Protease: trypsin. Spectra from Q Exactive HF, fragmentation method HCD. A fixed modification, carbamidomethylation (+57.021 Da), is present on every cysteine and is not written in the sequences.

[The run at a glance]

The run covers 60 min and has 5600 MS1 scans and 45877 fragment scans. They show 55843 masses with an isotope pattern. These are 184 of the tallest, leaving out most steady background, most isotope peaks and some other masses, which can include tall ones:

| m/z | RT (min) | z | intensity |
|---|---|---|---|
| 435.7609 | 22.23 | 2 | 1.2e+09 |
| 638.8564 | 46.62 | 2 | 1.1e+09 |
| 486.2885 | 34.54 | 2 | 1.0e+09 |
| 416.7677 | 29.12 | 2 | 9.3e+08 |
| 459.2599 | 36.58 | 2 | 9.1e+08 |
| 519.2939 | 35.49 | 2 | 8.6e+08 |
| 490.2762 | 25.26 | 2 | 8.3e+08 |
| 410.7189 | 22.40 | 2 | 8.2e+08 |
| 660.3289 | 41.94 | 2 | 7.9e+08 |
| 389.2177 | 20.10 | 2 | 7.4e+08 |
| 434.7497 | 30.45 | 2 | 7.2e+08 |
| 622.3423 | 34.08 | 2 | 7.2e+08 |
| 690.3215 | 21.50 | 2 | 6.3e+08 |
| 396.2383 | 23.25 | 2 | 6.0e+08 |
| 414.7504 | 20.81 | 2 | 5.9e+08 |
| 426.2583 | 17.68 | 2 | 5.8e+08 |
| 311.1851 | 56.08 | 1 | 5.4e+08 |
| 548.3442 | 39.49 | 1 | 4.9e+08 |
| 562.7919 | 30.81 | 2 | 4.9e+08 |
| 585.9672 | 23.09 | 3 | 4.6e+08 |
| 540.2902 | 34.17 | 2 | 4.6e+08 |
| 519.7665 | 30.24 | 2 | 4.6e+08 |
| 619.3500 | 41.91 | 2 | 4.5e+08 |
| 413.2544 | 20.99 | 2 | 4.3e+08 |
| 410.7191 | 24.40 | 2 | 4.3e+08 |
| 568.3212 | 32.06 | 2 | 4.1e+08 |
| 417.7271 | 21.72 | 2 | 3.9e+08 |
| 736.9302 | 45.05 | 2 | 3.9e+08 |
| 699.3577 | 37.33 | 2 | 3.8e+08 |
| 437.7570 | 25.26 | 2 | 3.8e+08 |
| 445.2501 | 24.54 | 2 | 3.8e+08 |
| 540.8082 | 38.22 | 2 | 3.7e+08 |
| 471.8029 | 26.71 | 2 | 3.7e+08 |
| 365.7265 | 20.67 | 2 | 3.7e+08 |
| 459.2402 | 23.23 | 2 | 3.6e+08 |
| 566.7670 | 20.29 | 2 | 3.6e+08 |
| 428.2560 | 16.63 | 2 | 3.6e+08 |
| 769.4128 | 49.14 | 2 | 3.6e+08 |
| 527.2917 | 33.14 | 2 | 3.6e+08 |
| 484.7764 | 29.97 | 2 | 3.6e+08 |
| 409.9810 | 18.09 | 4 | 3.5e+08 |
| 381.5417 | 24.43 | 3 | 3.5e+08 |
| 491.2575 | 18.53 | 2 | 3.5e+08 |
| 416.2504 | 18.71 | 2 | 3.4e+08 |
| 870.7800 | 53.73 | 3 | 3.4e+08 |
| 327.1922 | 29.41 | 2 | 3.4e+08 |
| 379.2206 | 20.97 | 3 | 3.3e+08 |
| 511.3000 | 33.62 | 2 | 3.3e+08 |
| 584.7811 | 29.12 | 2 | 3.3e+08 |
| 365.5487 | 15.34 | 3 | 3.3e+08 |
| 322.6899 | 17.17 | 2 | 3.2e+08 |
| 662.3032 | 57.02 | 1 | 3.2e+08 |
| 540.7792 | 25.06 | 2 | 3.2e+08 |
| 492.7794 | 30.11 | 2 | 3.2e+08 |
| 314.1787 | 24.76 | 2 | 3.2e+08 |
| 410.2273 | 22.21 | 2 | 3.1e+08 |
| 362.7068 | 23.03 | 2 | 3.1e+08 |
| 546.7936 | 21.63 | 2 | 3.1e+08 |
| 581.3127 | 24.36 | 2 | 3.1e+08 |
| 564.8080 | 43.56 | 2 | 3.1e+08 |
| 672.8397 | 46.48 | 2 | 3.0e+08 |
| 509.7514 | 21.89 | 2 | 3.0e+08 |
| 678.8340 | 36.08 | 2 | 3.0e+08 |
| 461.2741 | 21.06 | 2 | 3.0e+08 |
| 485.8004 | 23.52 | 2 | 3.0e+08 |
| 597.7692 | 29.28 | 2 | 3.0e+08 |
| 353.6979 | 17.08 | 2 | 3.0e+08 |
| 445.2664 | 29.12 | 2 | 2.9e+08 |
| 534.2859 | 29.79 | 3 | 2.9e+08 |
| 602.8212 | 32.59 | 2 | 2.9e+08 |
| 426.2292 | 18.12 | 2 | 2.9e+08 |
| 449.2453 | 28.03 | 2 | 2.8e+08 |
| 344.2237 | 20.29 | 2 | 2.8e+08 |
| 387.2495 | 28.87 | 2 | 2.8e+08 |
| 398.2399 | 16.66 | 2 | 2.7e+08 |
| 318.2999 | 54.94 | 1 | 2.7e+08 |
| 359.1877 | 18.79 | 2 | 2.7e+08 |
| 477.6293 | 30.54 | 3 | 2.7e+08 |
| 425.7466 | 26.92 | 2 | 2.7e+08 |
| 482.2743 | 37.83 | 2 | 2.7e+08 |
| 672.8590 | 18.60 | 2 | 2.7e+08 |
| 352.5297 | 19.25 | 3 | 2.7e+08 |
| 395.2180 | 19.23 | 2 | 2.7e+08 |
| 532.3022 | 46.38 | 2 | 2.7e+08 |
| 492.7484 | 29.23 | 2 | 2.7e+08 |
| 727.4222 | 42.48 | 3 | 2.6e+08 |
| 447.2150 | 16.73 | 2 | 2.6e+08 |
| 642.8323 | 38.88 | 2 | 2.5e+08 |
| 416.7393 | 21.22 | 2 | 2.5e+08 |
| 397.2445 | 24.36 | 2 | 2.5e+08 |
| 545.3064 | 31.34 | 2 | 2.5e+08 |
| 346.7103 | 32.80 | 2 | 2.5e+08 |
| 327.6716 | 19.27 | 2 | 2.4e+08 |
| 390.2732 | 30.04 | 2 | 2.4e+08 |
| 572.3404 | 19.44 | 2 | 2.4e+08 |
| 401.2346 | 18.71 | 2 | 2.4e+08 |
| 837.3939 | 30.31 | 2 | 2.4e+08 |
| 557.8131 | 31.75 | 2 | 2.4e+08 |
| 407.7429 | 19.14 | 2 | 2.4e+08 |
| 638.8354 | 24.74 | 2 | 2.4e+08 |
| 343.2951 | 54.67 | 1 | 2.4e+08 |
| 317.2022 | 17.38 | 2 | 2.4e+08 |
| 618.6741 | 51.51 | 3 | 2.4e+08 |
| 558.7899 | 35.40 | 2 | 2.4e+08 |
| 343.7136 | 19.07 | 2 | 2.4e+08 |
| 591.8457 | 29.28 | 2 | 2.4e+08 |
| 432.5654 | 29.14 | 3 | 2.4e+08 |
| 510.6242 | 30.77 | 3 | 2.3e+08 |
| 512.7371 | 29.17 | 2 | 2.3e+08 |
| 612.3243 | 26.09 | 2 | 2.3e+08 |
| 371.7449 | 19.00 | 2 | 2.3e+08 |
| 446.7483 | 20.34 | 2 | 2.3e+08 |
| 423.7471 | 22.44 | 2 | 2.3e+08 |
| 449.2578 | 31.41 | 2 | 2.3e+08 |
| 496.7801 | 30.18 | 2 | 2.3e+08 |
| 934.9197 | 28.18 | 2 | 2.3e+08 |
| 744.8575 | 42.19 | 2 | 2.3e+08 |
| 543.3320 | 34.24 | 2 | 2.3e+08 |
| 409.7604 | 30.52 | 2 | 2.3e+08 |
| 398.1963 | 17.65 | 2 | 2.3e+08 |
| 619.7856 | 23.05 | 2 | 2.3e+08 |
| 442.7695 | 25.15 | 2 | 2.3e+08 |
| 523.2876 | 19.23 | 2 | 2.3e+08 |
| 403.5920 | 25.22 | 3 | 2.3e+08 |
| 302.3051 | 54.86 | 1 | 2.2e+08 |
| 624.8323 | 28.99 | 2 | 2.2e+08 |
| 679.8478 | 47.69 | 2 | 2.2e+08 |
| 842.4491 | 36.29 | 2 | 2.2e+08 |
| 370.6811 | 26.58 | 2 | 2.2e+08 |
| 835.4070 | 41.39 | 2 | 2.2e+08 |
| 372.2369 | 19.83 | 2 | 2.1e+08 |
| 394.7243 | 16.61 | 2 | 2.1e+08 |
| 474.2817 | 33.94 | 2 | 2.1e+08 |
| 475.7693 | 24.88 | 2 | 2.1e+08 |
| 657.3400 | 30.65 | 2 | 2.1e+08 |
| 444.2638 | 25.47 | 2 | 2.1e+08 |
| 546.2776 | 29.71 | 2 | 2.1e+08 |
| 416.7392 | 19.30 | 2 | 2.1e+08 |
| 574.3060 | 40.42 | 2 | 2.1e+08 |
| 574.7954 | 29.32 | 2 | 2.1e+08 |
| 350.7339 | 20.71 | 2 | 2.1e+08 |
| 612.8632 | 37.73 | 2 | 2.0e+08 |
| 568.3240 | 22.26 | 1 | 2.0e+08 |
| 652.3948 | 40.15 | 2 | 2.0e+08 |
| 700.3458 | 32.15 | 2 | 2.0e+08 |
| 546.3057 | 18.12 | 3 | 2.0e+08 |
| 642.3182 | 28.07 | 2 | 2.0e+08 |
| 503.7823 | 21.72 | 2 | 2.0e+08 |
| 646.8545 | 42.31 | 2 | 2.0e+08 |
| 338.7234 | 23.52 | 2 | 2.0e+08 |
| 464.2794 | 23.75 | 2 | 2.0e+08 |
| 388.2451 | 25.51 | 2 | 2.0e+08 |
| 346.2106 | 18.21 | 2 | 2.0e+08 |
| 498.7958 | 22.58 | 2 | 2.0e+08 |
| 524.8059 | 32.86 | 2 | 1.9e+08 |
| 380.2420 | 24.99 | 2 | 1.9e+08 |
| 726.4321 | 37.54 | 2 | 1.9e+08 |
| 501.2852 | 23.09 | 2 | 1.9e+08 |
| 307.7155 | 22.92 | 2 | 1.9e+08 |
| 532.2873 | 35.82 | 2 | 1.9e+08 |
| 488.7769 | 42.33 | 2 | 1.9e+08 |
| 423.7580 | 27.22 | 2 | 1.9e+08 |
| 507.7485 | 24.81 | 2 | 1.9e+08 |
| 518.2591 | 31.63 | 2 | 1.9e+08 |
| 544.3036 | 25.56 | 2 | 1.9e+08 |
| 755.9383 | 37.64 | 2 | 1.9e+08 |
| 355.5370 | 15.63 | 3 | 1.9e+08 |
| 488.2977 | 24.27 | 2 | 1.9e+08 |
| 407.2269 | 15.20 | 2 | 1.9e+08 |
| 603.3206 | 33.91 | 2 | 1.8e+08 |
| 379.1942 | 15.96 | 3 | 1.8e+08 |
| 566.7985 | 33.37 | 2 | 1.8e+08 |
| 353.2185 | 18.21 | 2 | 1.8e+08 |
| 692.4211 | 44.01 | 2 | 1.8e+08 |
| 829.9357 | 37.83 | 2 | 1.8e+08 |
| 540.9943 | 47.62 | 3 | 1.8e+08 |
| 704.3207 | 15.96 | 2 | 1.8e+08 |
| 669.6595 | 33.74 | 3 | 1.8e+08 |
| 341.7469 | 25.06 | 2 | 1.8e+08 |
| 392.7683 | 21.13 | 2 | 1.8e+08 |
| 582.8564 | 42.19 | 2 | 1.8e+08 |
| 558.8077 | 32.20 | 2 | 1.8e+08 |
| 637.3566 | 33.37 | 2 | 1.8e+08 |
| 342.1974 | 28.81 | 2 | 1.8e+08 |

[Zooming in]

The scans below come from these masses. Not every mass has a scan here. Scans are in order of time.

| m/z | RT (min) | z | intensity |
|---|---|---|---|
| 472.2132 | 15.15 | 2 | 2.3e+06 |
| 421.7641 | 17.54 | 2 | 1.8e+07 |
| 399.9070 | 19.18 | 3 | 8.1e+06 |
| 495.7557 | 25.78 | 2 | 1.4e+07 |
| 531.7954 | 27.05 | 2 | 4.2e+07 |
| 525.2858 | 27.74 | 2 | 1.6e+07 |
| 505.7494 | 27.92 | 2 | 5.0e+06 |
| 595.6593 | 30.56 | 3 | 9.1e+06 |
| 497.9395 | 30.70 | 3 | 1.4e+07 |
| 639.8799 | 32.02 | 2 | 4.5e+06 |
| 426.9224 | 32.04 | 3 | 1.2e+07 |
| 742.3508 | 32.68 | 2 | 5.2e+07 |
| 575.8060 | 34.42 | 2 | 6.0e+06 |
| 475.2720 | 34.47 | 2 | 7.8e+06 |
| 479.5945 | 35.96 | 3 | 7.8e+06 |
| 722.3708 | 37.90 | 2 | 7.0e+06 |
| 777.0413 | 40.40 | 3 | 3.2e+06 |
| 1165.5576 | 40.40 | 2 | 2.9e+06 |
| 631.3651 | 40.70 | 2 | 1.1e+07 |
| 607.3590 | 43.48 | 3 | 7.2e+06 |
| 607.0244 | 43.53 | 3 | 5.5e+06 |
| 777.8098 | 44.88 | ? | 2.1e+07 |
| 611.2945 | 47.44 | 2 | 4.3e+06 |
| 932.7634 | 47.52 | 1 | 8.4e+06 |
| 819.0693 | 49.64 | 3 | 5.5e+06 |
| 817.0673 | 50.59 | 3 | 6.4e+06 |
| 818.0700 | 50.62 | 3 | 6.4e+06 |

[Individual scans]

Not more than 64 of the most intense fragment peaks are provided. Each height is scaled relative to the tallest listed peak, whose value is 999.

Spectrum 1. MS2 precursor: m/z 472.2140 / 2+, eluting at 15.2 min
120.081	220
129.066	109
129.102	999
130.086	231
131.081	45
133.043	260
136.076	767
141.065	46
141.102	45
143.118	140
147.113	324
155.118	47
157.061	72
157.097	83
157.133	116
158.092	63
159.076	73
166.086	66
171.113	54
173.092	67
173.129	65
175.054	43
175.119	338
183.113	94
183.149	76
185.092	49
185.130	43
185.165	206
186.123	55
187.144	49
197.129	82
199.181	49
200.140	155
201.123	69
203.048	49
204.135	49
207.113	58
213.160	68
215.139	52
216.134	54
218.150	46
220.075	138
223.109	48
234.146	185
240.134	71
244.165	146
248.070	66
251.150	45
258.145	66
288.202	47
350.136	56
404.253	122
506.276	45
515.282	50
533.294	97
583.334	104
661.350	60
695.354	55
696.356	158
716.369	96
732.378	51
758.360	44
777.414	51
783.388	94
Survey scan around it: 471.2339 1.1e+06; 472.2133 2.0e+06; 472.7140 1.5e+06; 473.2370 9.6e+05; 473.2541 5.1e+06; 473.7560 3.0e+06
Ranked matches:
1) CSYEGLSK - 99%
Peak labels:
147.113  y1
234.146  y2
404.253  y4
533.294  y5
696.356  y6
783.388  y7
248.070  b2
129.102  y1-H2O
130.086  y1-NH3
216.134  y2-H2O
515.282  y5-H2O
258.145  y5-H2O^2
133.043  a1
220.075  a2
350.136  internal YEG
136.076  Imm-Y

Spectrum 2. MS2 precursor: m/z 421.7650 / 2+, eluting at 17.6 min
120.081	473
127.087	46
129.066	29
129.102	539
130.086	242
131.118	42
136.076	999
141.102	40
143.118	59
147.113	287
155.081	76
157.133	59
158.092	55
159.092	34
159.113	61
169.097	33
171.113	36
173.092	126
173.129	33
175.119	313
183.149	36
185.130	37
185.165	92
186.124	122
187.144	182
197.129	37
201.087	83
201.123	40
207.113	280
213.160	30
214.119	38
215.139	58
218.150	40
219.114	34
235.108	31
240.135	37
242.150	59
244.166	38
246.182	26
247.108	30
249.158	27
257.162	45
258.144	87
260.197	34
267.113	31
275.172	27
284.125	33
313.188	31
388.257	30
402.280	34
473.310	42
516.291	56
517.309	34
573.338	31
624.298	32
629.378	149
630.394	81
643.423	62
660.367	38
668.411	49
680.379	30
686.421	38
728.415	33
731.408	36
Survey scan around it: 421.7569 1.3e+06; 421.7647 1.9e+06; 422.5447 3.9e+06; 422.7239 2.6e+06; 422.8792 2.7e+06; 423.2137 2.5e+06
Ranked matches:
1) LRNAIGAK - 85%
2) other - 15%
Peak labels:
147.113  y1
218.150  y2
275.172  y3
388.257  y4
573.338  y6
129.102  y1-H2O
130.086  y1-NH3
201.123  y2-NH3
257.162  y3-H2O
258.144  y3-NH3

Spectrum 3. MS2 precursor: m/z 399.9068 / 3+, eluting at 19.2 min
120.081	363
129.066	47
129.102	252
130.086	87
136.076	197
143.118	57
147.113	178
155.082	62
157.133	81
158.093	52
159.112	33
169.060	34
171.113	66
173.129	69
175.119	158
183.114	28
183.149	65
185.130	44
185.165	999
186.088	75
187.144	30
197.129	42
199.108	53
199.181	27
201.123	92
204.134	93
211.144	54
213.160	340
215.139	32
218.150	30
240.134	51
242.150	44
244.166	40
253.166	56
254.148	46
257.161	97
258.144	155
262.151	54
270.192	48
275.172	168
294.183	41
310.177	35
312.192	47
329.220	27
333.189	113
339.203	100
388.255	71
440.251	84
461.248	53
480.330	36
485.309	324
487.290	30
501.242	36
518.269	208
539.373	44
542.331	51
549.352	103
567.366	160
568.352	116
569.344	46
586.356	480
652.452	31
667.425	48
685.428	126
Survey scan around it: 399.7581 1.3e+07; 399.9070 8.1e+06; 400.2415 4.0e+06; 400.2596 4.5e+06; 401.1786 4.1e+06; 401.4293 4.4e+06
Ranked matches:
1) IRPISIGQASR - 99%
Peak labels:
175.119  y1
262.151  y2
333.189  y3
461.248  y4
518.269  y5
310.177  y9^3
270.192  b2
480.330  b4
567.366  b5
158.093  y1-NH3
501.242  y5-NH3
253.166  b2-NH3
549.352  b5-H2O

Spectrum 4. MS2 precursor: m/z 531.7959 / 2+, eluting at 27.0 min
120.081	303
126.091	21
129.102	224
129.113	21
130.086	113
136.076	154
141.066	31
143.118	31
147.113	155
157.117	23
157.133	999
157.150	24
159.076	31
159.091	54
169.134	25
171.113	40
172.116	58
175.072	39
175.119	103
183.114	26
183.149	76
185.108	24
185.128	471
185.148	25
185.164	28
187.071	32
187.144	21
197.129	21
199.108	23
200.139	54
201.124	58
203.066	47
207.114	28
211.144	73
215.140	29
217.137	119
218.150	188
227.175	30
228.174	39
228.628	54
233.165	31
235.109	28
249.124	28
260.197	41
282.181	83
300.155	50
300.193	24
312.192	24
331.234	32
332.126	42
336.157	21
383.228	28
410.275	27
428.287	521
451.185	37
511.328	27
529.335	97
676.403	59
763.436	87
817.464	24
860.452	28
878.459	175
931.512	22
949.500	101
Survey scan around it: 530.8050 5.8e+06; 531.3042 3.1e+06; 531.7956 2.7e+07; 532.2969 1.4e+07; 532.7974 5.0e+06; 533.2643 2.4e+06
Ranked matches:
1) LADSFTPLAK - 99%
Peak labels:
147.113  y1
218.150  y2
331.234  y3
428.287  y4
529.335  y5
676.403  y6
763.436  y7
878.459  y8
949.500  y9
185.128  b2
300.155  b3
129.102  y1-H2O
130.086  y1-NH3
200.139  y2-H2O
201.124  y2-NH3
410.275  y4-H2O
511.328  y5-H2O
860.452  y8-H2O
157.133  a2
159.076  internal AD-CO
171.113  internal TP-CO
175.072  internal DS-CO
183.149  internal PL-CO
187.071  internal AD
199.108  internal TP
203.066  internal DS
207.114  internal SF-CO
211.144  internal PL
235.109  internal SF
249.124  internal FT
282.181  internal PLA
312.192  internal TPL
336.157  internal SFT
383.228  internal TPLA
451.185  internal DSFT
120.081  Imm-F

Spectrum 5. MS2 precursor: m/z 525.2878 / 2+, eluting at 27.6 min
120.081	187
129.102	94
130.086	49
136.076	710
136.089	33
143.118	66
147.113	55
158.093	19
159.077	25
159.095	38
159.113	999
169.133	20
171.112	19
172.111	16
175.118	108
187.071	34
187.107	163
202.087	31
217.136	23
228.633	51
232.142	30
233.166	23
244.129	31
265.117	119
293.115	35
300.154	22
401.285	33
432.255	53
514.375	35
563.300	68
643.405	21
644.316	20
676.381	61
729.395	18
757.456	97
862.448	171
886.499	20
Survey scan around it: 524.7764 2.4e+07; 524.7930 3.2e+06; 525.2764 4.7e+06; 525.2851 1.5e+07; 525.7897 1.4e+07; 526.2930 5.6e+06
Ranked matches:
1) YENELLLR - 85%
2) other - 15%
Peak labels:
175.118  y1
401.285  y3
514.375  y4
643.405  y5
757.456  y6
886.499  y7
293.115  b2
158.093  y1-NH3
265.117  a2
136.076  Imm-Y
Likely co-fragmented peptide: SVGEIMSIGR, 2+, precursor 524.78. Ions: b2 187.107, y2 232.142, b3 244.129, y4 432.255, y5 563.300, y6 676.381, y8 862.448

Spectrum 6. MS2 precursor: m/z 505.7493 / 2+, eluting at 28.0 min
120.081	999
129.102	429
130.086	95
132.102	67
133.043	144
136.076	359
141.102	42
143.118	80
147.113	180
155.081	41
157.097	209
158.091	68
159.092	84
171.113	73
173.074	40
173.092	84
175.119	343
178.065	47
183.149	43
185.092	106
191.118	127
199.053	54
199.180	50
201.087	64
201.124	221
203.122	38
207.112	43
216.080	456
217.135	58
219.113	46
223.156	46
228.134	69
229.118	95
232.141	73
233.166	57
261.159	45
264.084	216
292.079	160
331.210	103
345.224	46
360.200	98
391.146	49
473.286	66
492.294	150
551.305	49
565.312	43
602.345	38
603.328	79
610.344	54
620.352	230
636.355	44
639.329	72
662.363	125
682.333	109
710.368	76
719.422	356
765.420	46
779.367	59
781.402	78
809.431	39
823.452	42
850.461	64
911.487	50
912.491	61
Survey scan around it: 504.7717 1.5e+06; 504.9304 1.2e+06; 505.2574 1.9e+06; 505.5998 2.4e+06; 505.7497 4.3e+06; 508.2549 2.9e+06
Ranked matches:
1) CMVQFIGR - 99%
Peak labels:
175.119  y1
232.141  y2
345.224  y3
492.294  y4
620.352  y5
719.422  y6
850.461  y7
292.079  b2
391.146  b3
779.367  b6
158.091  y1-NH3
603.328  y5-NH3
133.043  a1
264.084  a2
120.081  Imm-F

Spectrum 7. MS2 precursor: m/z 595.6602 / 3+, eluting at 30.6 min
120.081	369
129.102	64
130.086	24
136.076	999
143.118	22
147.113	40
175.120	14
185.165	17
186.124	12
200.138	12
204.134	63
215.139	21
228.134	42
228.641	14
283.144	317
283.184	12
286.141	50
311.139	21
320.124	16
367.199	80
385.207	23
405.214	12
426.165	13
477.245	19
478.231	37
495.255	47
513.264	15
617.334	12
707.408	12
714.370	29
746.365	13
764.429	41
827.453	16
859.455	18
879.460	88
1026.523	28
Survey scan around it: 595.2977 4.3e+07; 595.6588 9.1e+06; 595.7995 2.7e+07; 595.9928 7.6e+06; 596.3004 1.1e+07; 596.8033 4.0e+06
Ranked matches:
1) KLEEDVIVLEDQNLK - 90%
Peak labels:
147.113  y1
617.334  y5
746.365  y6
859.455  y7
714.370  b6
827.453  b7
129.102  y1-H2O
130.086  y1-NH3

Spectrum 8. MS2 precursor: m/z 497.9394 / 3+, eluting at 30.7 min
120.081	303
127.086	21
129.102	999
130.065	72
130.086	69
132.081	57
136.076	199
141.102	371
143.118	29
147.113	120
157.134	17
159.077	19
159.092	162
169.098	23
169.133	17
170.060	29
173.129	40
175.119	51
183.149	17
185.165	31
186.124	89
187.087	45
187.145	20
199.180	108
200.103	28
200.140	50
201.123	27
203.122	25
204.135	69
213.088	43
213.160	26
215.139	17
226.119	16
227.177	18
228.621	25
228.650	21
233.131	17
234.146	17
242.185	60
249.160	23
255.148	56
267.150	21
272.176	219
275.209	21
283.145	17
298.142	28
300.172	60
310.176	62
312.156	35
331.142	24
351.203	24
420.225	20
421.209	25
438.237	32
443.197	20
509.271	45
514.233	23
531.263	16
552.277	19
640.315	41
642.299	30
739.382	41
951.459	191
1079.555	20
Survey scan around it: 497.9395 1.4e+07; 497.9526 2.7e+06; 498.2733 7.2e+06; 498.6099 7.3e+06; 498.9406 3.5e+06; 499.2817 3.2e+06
Ranked matches:
1) IWLKPDVMAQYK - 98%
Peak labels:
147.113  y1
310.176  y2
438.237  y3
509.271  y4
640.315  y5
739.382  y6
951.459  y8
1079.555  y9
300.172  b2
129.102  y1-H2O
130.086  y1-NH3
420.225  y3-H2O
421.209  y3-NH3
272.176  a2
312.156  internal PDV
331.142  internal MAQ
443.197  internal PDVM
514.233  internal PDVMA
136.076  Imm-Y
159.092  Imm-W

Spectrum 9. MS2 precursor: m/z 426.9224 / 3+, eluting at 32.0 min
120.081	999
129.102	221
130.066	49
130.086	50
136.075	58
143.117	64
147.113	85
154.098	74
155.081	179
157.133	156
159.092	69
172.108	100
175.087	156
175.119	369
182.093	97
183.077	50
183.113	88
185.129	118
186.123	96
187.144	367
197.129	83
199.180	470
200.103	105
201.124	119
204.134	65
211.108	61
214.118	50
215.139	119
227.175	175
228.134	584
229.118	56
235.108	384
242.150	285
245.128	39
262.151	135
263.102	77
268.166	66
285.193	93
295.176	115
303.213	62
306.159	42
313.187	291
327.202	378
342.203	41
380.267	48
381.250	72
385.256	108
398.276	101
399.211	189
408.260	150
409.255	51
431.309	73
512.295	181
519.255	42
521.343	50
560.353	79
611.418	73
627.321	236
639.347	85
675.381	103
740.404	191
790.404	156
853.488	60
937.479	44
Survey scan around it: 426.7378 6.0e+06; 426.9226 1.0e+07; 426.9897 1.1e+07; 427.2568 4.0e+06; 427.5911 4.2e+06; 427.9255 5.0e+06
Ranked matches:
1) QALIILDIHSR - 99%
Peak labels:
175.119  y1
262.151  y2
399.211  y3
512.295  y4
627.321  y5
740.404  y6
853.488  y7
200.103  b2
313.187  b3
182.093  b2-H2O
183.077  b2-NH3
295.176  b3-H2O
408.260  b4-H2O
521.343  b5-H2O
172.108  a2
285.193  a3
342.203  internal ILD
Likely co-fragmented peptide: LNVVILDFDDEKKR, 4+, precursor 426.74. Ions: b2 228.134, y2 303.213, b3 327.202, y3 431.309, y4 560.353, y5 675.381, y6 790.404, y7 937.479

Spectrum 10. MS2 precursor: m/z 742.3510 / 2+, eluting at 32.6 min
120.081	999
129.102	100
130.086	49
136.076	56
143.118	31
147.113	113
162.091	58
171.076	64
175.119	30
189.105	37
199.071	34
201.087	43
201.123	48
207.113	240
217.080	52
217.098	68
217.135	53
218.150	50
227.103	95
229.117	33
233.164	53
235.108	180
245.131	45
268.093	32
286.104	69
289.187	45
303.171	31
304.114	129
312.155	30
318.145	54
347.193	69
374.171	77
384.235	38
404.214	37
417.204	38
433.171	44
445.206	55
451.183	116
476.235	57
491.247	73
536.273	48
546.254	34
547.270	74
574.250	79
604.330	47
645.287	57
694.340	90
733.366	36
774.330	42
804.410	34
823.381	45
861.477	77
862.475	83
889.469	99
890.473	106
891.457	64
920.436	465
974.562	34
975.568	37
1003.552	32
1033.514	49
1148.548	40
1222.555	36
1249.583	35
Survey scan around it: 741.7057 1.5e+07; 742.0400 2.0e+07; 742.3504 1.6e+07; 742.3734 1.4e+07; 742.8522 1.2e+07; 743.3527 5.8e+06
Ranked matches:
1) FSTDLPEFAEAEK - 98%
Peak labels:
147.113  y1
347.193  y3
476.235  y4
547.270  y5
694.340  y6
823.381  y7
920.436  y8
1033.514  y9
1148.548  y10
1249.583  y11
235.108  b2
451.183  b4
129.102  y1-H2O
130.086  y1-NH3
217.098  b2-H2O
318.145  b3-H2O
433.171  b4-H2O
546.254  b5-H2O
207.113  a2
199.071  internal TD-H2O
201.087  internal AE
201.123  internal DL-CO
217.080  internal TD
227.103  internal PE
229.117  internal DL
286.104  internal STD-H2O
304.114  internal STD
374.171  internal PEF
445.206  internal PEFA
574.250  internal PEFAE
645.287  internal PEFAEA
120.081  Imm-F

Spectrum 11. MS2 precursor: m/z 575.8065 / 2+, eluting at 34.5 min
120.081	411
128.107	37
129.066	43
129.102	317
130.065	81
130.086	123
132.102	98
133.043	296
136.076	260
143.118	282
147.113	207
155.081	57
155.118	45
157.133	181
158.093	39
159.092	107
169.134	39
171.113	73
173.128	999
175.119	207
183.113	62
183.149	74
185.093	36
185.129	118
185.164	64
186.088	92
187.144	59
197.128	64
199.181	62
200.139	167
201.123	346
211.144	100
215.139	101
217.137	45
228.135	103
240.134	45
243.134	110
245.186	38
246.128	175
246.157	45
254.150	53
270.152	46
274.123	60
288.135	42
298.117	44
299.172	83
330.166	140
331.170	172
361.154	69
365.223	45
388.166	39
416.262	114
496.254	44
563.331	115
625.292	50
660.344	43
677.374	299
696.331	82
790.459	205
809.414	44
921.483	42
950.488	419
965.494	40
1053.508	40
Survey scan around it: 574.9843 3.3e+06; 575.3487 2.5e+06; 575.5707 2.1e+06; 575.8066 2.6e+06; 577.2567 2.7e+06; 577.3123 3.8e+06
Ranked matches:
1) SICLNFGIAR - 99%
Peak labels:
175.119  y1
246.157  y2
416.262  y4
563.331  y5
677.374  y6
790.459  y7
950.488  y8
201.123  b2
361.154  b3
158.093  y1-NH3
660.344  y6-NH3
183.113  b2-H2O
173.128  a2
143.118  internal GI-CO
157.133  internal IA-CO
171.113  internal GI
185.129  internal IA
200.139  internal LN-CO
228.135  internal LN
246.128  internal IC-CO
274.123  internal IC
388.166  internal CLN
120.081  Imm-F
133.043  Imm-C(cam)

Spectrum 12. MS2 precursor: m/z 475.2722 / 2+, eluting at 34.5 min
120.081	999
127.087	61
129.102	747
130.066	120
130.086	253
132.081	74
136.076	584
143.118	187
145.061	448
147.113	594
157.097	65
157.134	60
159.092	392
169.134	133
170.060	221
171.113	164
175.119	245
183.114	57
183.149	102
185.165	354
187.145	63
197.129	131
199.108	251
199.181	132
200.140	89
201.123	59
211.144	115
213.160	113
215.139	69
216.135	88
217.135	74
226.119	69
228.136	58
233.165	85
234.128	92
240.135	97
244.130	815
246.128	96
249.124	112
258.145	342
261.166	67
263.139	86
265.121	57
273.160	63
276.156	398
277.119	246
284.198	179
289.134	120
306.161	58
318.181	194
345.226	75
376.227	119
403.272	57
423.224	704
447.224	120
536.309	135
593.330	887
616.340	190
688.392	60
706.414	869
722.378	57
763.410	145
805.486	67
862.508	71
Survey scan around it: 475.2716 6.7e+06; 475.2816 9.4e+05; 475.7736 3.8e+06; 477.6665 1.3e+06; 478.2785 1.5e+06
Ranked matches:
1) SGVLGIFEK - 99%
Peak labels:
147.113  y1
276.156  y2
423.224  y3
536.309  y4
593.330  y5
706.414  y6
805.486  y7
862.508  y8
145.061  b2
244.130  b3
129.102  y1-H2O
130.086  y1-NH3
258.145  y2-H2O
226.119  b3-H2O
216.135  a3
143.118  internal LG-CO
157.097  internal GV
171.113  internal LG
185.165  internal VL-CO
213.160  internal VL
249.124  internal FE-CO
277.119  internal FE
284.198  internal LGI
318.181  internal GIF
447.224  internal GIFE
120.081  Imm-F

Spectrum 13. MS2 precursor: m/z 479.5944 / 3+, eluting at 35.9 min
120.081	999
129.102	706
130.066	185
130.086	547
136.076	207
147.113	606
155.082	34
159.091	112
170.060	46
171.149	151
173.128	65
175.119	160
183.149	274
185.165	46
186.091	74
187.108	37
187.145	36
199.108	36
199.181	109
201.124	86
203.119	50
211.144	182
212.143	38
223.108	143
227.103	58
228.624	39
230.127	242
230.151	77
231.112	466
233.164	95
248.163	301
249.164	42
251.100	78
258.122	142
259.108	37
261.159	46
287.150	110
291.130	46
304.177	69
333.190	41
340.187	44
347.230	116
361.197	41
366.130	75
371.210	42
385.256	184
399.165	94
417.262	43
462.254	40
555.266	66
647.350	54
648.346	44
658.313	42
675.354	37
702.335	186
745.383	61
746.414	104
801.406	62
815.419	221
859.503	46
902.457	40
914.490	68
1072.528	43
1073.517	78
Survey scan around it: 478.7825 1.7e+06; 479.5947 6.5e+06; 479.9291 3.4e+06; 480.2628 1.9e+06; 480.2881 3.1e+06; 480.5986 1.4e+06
Ranked matches: not identified

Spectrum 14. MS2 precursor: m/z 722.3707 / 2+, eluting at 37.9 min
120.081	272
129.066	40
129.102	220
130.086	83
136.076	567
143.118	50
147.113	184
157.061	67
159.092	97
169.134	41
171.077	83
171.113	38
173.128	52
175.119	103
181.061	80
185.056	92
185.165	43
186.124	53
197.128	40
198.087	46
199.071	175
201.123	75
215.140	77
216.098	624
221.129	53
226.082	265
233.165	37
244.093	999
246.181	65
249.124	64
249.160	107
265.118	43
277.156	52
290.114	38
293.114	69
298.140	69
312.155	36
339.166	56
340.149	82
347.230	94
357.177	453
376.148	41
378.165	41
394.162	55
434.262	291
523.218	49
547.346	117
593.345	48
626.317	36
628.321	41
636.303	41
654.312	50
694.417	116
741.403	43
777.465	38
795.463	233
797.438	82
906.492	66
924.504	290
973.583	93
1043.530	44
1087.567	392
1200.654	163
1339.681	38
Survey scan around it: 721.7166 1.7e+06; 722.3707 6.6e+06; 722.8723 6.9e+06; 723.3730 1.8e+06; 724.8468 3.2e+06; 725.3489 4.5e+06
Ranked matches:
1) NELYETFISTVK - 99%
Peak labels:
147.113  y1
246.181  y2
347.230  y3
434.262  y4
547.346  y5
694.417  y6
795.463  y7
924.504  y8
1087.567  y9
1200.654  y10
244.093  b2
357.177  b3
129.102  y1-H2O
130.086  y1-NH3
906.492  y8-H2O
226.082  b2-H2O
339.166  b3-H2O
340.149  b3-NH3
216.098  a2
173.128  internal IS-CO
201.123  internal IS
221.129  internal TF-CO
249.124  internal TF
249.160  internal LY-CO
265.118  internal YE-CO
277.156  internal LY
293.114  internal YE
376.148  internal YET-H2O
378.165  internal ETF
394.162  internal YET
120.081  Imm-F
136.076  Imm-Y

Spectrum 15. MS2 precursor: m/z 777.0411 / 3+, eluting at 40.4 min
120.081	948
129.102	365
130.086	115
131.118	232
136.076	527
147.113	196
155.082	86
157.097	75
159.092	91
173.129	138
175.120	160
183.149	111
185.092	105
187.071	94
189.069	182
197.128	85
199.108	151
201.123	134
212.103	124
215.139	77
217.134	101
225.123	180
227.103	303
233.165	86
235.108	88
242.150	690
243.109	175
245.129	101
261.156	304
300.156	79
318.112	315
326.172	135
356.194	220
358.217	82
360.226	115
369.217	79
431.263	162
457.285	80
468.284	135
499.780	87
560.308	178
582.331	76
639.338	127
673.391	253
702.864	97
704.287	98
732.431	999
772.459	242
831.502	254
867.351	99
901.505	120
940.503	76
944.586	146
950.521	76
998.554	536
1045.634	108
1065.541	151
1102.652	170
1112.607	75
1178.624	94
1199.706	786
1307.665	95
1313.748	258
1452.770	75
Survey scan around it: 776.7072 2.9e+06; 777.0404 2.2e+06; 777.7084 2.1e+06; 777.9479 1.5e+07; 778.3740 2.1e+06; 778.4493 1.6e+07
Ranked matches:
1) MGELSADYFTTNPEVLEAVGGK selected as M+1 - 99%
Peak labels:
147.113  y1
261.156  y3
360.226  y4
431.263  y5
560.308  y6
673.391  y7
772.459  y8
901.505  y9
998.554  y10
499.780  y10^2
1112.607  y11
189.069  b2
318.112  b3
704.287  b7
867.351  b8
129.102  y1-H2O
130.086  y1-NH3
300.156  internal GEL
326.172  internal PEV
639.338  internal PEVLEA
120.081  Imm-F
136.076  Imm-Y

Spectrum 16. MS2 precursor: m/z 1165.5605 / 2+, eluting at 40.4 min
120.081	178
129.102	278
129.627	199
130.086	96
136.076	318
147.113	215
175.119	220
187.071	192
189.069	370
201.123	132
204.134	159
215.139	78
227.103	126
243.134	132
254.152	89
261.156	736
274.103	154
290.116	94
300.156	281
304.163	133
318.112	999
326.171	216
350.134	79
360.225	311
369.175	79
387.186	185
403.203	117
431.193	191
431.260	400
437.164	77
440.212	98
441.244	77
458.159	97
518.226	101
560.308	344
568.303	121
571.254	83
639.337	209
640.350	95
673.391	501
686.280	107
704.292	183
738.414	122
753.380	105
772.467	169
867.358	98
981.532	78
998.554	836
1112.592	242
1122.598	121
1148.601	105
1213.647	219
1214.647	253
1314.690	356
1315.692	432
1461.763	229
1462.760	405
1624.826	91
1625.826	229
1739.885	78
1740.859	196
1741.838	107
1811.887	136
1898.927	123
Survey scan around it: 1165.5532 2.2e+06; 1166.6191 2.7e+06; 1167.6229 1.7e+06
Ranked matches:
1) MGELSADYFTTNPEVLEAVGGK selected as M+2 - 99%
Peak labels:
147.113  y1
204.134  y2
261.156  y3
360.225  y4
431.260  y5
560.308  y6
673.391  y7
998.554  y10
1112.592  y11
1213.647  y12
1314.690  y13
1461.763  y14
1624.826  y15
189.069  b2
318.112  b3
431.193  b4
518.226  b5
704.292  b7
867.358  b8
129.102  y1-H2O
130.086  y1-NH3
981.532  y10-NH3
571.254  b6-H2O
686.280  b7-H2O
290.116  a3
403.203  a4
187.071  internal GE
201.123  internal LS
215.139  internal EL-CO
227.103  internal PE
243.134  internal EL
274.103  internal SAD
300.156  internal GEL
326.171  internal PEV
350.134  internal ADY
387.186  internal GELS
437.164  internal SADY
440.212  internal NPEV
568.303  internal PEVLE
639.337  internal PEVLEA
120.081  Imm-F
136.076  Imm-Y
1214.647  y12 M+1
1315.692  y13 M+1
1462.760  y14 M+1
1625.826  y15 M+1

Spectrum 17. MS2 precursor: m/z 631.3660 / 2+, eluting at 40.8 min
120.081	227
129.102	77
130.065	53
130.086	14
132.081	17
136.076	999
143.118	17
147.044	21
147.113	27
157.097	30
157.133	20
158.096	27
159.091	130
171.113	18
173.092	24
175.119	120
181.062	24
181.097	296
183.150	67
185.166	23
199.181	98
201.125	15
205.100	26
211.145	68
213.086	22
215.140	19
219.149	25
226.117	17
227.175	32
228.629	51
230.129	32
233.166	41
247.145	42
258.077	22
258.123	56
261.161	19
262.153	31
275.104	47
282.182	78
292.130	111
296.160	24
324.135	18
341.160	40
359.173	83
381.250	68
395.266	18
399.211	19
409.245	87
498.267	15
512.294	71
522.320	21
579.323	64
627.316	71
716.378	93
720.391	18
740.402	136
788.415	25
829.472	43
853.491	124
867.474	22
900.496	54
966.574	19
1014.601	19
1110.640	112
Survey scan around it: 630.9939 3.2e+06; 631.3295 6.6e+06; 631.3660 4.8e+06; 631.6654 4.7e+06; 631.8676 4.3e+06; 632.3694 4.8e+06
Relative to scan 9, this peptide measures about 17.03 Da lighter. Recurring here: scan 9's y1, y2, y3, y4, y5, y6 and y7. Shifted by that mass: that scan's b3 to 296.160.
Ranked matches:
1) (-17.03)-QALIILDIHSR - 99%
Peak labels:
175.119  y1
262.153  y2
399.211  y3
512.294  y4
627.316  y5
740.402  y6
853.491  y7
966.574  y8
296.160  b3
409.245  b4
522.320  b5
381.250  a4

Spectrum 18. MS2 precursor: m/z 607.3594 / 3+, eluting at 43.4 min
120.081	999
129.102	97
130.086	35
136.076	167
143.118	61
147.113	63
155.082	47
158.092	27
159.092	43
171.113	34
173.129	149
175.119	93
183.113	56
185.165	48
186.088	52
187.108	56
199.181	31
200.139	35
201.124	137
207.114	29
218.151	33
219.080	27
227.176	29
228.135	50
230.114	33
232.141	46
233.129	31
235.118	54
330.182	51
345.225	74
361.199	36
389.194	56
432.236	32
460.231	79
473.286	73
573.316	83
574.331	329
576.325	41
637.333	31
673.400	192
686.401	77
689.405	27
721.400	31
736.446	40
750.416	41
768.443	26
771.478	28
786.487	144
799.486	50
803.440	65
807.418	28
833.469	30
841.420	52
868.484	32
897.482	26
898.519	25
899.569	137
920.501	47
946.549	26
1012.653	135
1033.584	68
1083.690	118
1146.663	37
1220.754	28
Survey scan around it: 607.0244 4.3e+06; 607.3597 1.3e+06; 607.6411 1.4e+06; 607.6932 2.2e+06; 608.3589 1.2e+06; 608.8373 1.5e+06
Ranked matches:
1) LSFPGPHALLLVTQLGR selected as M+1 - 99%
Peak labels:
175.119  y1
232.141  y2
345.225  y3
473.286  y4
574.331  y5
673.400  y6
786.487  y7
899.569  y8
1012.653  y9
1083.690  y10
1220.754  y11
736.446  y14^2
201.124  b2
807.418  b8
920.501  b9
1033.584  b10
1146.663  b11
158.092  y1-NH3
183.113  b2-H2O
330.182  b3-H2O
173.129  a2
143.118  internal LG-CO
155.082  internal PG
171.113  internal LG
199.181  internal LL-CO
227.176  internal LL
230.114  internal TQ
235.118  internal PH
389.194  internal PGPH
460.231  internal PGPHA
573.316  internal PGPHAL
120.081  Imm-F

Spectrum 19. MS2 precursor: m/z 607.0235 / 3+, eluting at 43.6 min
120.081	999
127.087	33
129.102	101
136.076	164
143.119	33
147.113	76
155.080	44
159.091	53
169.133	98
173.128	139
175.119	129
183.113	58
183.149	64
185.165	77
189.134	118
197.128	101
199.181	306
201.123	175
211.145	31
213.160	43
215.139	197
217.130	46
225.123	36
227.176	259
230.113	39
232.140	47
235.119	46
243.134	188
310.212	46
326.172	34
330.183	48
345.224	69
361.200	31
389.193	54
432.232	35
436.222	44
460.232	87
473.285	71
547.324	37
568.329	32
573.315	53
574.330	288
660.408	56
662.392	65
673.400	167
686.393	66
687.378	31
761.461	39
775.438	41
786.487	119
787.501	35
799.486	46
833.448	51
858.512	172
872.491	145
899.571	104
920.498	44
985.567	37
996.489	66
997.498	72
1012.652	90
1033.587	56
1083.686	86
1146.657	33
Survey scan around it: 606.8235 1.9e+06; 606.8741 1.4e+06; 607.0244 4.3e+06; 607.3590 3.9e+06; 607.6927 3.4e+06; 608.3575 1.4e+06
Ranked matches:
1) LSFPGPHALLLVTQLGR - 99%
Peak labels:
175.119  y1
232.140  y2
345.224  y3
473.285  y4
574.330  y5
673.400  y6
786.487  y7
899.571  y8
1012.652  y9
1083.686  y10
201.123  b2
920.498  b9
1033.587  b10
1146.657  b11
183.113  b2-H2O
330.183  b3-H2O
173.128  a2
127.087  internal PG-CO
155.080  internal PG
185.165  internal LV-CO
199.181  internal LL-CO
213.160  internal LV
227.176  internal LL
230.113  internal TQ
235.119  internal PH
389.193  internal PGPH
460.232  internal PGPHA
573.315  internal PGPHAL
120.081  Imm-F

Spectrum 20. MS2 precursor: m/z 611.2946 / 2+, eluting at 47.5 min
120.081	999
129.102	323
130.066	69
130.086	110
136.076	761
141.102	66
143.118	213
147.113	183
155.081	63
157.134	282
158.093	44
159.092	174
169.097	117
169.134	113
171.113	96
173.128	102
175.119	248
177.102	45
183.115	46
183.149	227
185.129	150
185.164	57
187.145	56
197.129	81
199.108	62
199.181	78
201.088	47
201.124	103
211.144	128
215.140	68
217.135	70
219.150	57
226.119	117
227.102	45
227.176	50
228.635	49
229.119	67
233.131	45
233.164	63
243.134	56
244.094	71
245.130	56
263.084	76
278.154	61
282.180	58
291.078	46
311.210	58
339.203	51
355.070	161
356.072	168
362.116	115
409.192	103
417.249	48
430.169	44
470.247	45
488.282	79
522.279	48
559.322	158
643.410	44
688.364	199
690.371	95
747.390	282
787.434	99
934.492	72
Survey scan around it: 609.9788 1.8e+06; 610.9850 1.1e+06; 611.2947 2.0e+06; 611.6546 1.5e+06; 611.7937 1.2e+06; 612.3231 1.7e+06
Ranked matches: no confident match

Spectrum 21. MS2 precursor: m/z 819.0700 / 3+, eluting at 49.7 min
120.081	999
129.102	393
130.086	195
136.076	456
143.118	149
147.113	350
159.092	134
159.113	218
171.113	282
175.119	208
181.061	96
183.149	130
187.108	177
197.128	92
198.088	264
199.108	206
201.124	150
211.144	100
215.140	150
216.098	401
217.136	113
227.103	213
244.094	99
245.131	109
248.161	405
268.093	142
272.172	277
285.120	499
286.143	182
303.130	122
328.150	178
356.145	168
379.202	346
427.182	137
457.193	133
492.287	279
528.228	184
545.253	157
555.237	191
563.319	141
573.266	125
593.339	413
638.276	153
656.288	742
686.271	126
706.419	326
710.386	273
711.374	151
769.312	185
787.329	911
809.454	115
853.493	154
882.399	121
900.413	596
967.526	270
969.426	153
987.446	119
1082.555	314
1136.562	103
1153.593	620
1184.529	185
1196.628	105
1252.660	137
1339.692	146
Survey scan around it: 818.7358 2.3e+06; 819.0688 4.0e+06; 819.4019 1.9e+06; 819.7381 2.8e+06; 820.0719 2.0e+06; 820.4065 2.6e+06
Ranked matches:
1) TPEEAQMISQSVADNFLTLMTK selected as M+1 - 90%
Peak labels:
147.113  y1
248.161  y2
379.202  y3
492.287  y4
593.339  y5
706.419  y6
853.493  y7
967.526  y8
1082.555  y9
1153.593  y10
1252.660  y11
1339.692  y12
199.108  b2
328.150  b3
457.193  b4
528.228  b5
656.288  b6
787.329  b7
900.413  b8
987.446  b9
129.102  y1-H2O
130.086  y1-NH3
1136.562  y10-NH3
638.276  b6-H2O
769.312  b7-H2O
882.399  b8-H2O
969.426  b9-H2O
1184.529  b11-H2O
171.113  a2
159.113  internal SV-CO
187.108  internal SV
197.128  internal LT-H2O
198.088  internal SQ-H2O
201.124  internal IS
215.140  internal LT
216.098  internal SQ
217.136  internal MI-CO
227.103  internal PE
245.131  internal MI
285.120  internal SQS-H2O
303.130  internal SQS
356.145  internal PEE
427.182  internal PEEA
555.237  internal PEEAQ
120.081  Imm-F

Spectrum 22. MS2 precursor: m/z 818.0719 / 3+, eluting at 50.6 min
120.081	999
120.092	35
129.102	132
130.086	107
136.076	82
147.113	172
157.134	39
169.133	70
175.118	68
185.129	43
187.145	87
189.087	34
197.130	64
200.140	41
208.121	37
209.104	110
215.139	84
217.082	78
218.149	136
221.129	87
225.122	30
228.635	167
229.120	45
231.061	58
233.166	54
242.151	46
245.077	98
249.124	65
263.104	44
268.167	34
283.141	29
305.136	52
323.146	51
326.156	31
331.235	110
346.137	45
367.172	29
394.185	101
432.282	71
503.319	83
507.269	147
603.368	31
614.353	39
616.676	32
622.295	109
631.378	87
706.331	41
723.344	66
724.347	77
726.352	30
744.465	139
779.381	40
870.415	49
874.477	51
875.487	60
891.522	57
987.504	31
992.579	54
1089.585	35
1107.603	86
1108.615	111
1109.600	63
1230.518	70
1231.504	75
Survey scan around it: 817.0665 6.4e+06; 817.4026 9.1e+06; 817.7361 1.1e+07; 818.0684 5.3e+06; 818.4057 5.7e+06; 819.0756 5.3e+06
Ranked matches:
1) HANALDTFDDEIDTFLQATLAK selected as M+3 - 99%
Peak labels:
147.113  y1
218.149  y2
331.235  y3
432.282  y4
503.319  y5
631.378  y6
744.465  y7
891.522  y8
992.579  y9
1107.603  y10
209.104  b2
323.146  b3
394.185  b4
507.269  b5
622.295  b6
723.344  b7
870.415  b8
129.102  y1-H2O
130.086  y1-NH3
200.140  y2-H2O
614.353  y6-NH3
1089.585  y10-H2O
305.136  b3-H2O
157.134  internal AL-CO
185.129  internal AL
187.145  internal TL-CO
189.087  internal DT-CO
197.130  internal TL-H2O
215.139  internal TL
217.082  internal DT
221.129  internal TF-CO
229.120  internal LD
231.061  internal DD
242.151  internal LQ
245.077  internal DE
249.124  internal TF
263.104  internal FD
120.081  Imm-F
724.347  b7 M+1
1108.615  y10 M+1

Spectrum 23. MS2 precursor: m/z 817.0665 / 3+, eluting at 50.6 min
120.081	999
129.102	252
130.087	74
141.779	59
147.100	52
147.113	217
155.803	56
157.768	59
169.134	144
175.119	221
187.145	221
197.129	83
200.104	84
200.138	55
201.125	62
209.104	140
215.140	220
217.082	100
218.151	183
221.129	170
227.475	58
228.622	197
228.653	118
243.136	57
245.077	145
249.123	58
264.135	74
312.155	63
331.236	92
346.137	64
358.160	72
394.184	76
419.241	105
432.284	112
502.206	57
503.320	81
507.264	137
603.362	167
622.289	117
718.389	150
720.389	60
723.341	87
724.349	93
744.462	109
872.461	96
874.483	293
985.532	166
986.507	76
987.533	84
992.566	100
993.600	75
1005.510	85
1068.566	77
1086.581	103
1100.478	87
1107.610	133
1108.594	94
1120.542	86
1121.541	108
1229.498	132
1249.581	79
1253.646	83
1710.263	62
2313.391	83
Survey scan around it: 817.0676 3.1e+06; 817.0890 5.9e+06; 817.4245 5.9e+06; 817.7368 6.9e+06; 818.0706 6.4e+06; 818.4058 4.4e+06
Ranked matches:
1) HANALDTFDDEIDTFLQATLAK - 99%
Peak labels:
147.113  y1
218.151  y2
331.236  y3
432.284  y4
503.320  y5
744.462  y7
992.566  y9
1107.610  y10
209.104  b2
394.184  b4
507.264  b5
622.289  b6
723.341  b7
1100.478  b10
1229.498  b11
129.102  y1-H2O
130.087  y1-NH3
200.138  y2-H2O
201.125  y2-NH3
358.160  internal DEI
120.081  Imm-F
Likely co-fragmented peptide: GESLRDTLLTLEDMGVDAIIMR, 3+, precursor 816.75. Ions: y1 175.119, y3 419.241, y5 603.362, y6 718.389, y8 874.483, b9 985.532, b10 1086.581

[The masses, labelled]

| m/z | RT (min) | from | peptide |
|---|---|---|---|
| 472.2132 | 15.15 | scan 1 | CSYEGLSK |
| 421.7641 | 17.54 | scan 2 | LRNAIGAK |
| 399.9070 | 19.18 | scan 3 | IRPISIGQASR |
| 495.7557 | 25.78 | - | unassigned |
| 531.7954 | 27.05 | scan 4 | LADSFTPLAK |
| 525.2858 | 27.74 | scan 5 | YENELLLR |
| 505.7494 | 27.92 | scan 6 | CMVQFIGR |
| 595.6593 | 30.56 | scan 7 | KLEEDVIVLEDQNLK |
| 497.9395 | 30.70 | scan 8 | IWLKPDVMAQYK |
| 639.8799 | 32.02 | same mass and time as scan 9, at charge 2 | QALIILDIHSR |
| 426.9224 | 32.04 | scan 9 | QALIILDIHSR |
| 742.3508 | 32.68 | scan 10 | FSTDLPEFAEAEK |
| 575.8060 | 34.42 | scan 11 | SICLNFGIAR |
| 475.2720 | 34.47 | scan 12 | SGVLGIFEK |
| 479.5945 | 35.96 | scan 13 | unassigned |
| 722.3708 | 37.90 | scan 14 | NELYETFISTVK |
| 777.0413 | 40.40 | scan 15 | MGELSADYFTTNPEVLEAVGGK selected as M+1 |
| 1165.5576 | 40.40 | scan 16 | MGELSADYFTTNPEVLEAVGGK selected as M+2 |
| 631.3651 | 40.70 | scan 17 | (-17.03)-QALIILDIHSR |
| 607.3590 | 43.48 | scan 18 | LSFPGPHALLLVTQLGR selected as M+1 |
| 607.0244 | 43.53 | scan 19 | LSFPGPHALLLVTQLGR |
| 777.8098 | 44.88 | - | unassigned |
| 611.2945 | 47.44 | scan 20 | unassigned |
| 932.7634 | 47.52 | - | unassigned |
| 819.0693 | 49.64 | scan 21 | TPEEAQMISQSVADNFLTLMTK selected as M+1 |
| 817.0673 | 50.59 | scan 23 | HANALDTFDDEIDTFLQATLAK |
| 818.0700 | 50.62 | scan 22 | HANALDTFDDEIDTFLQATLAK selected as M+3 |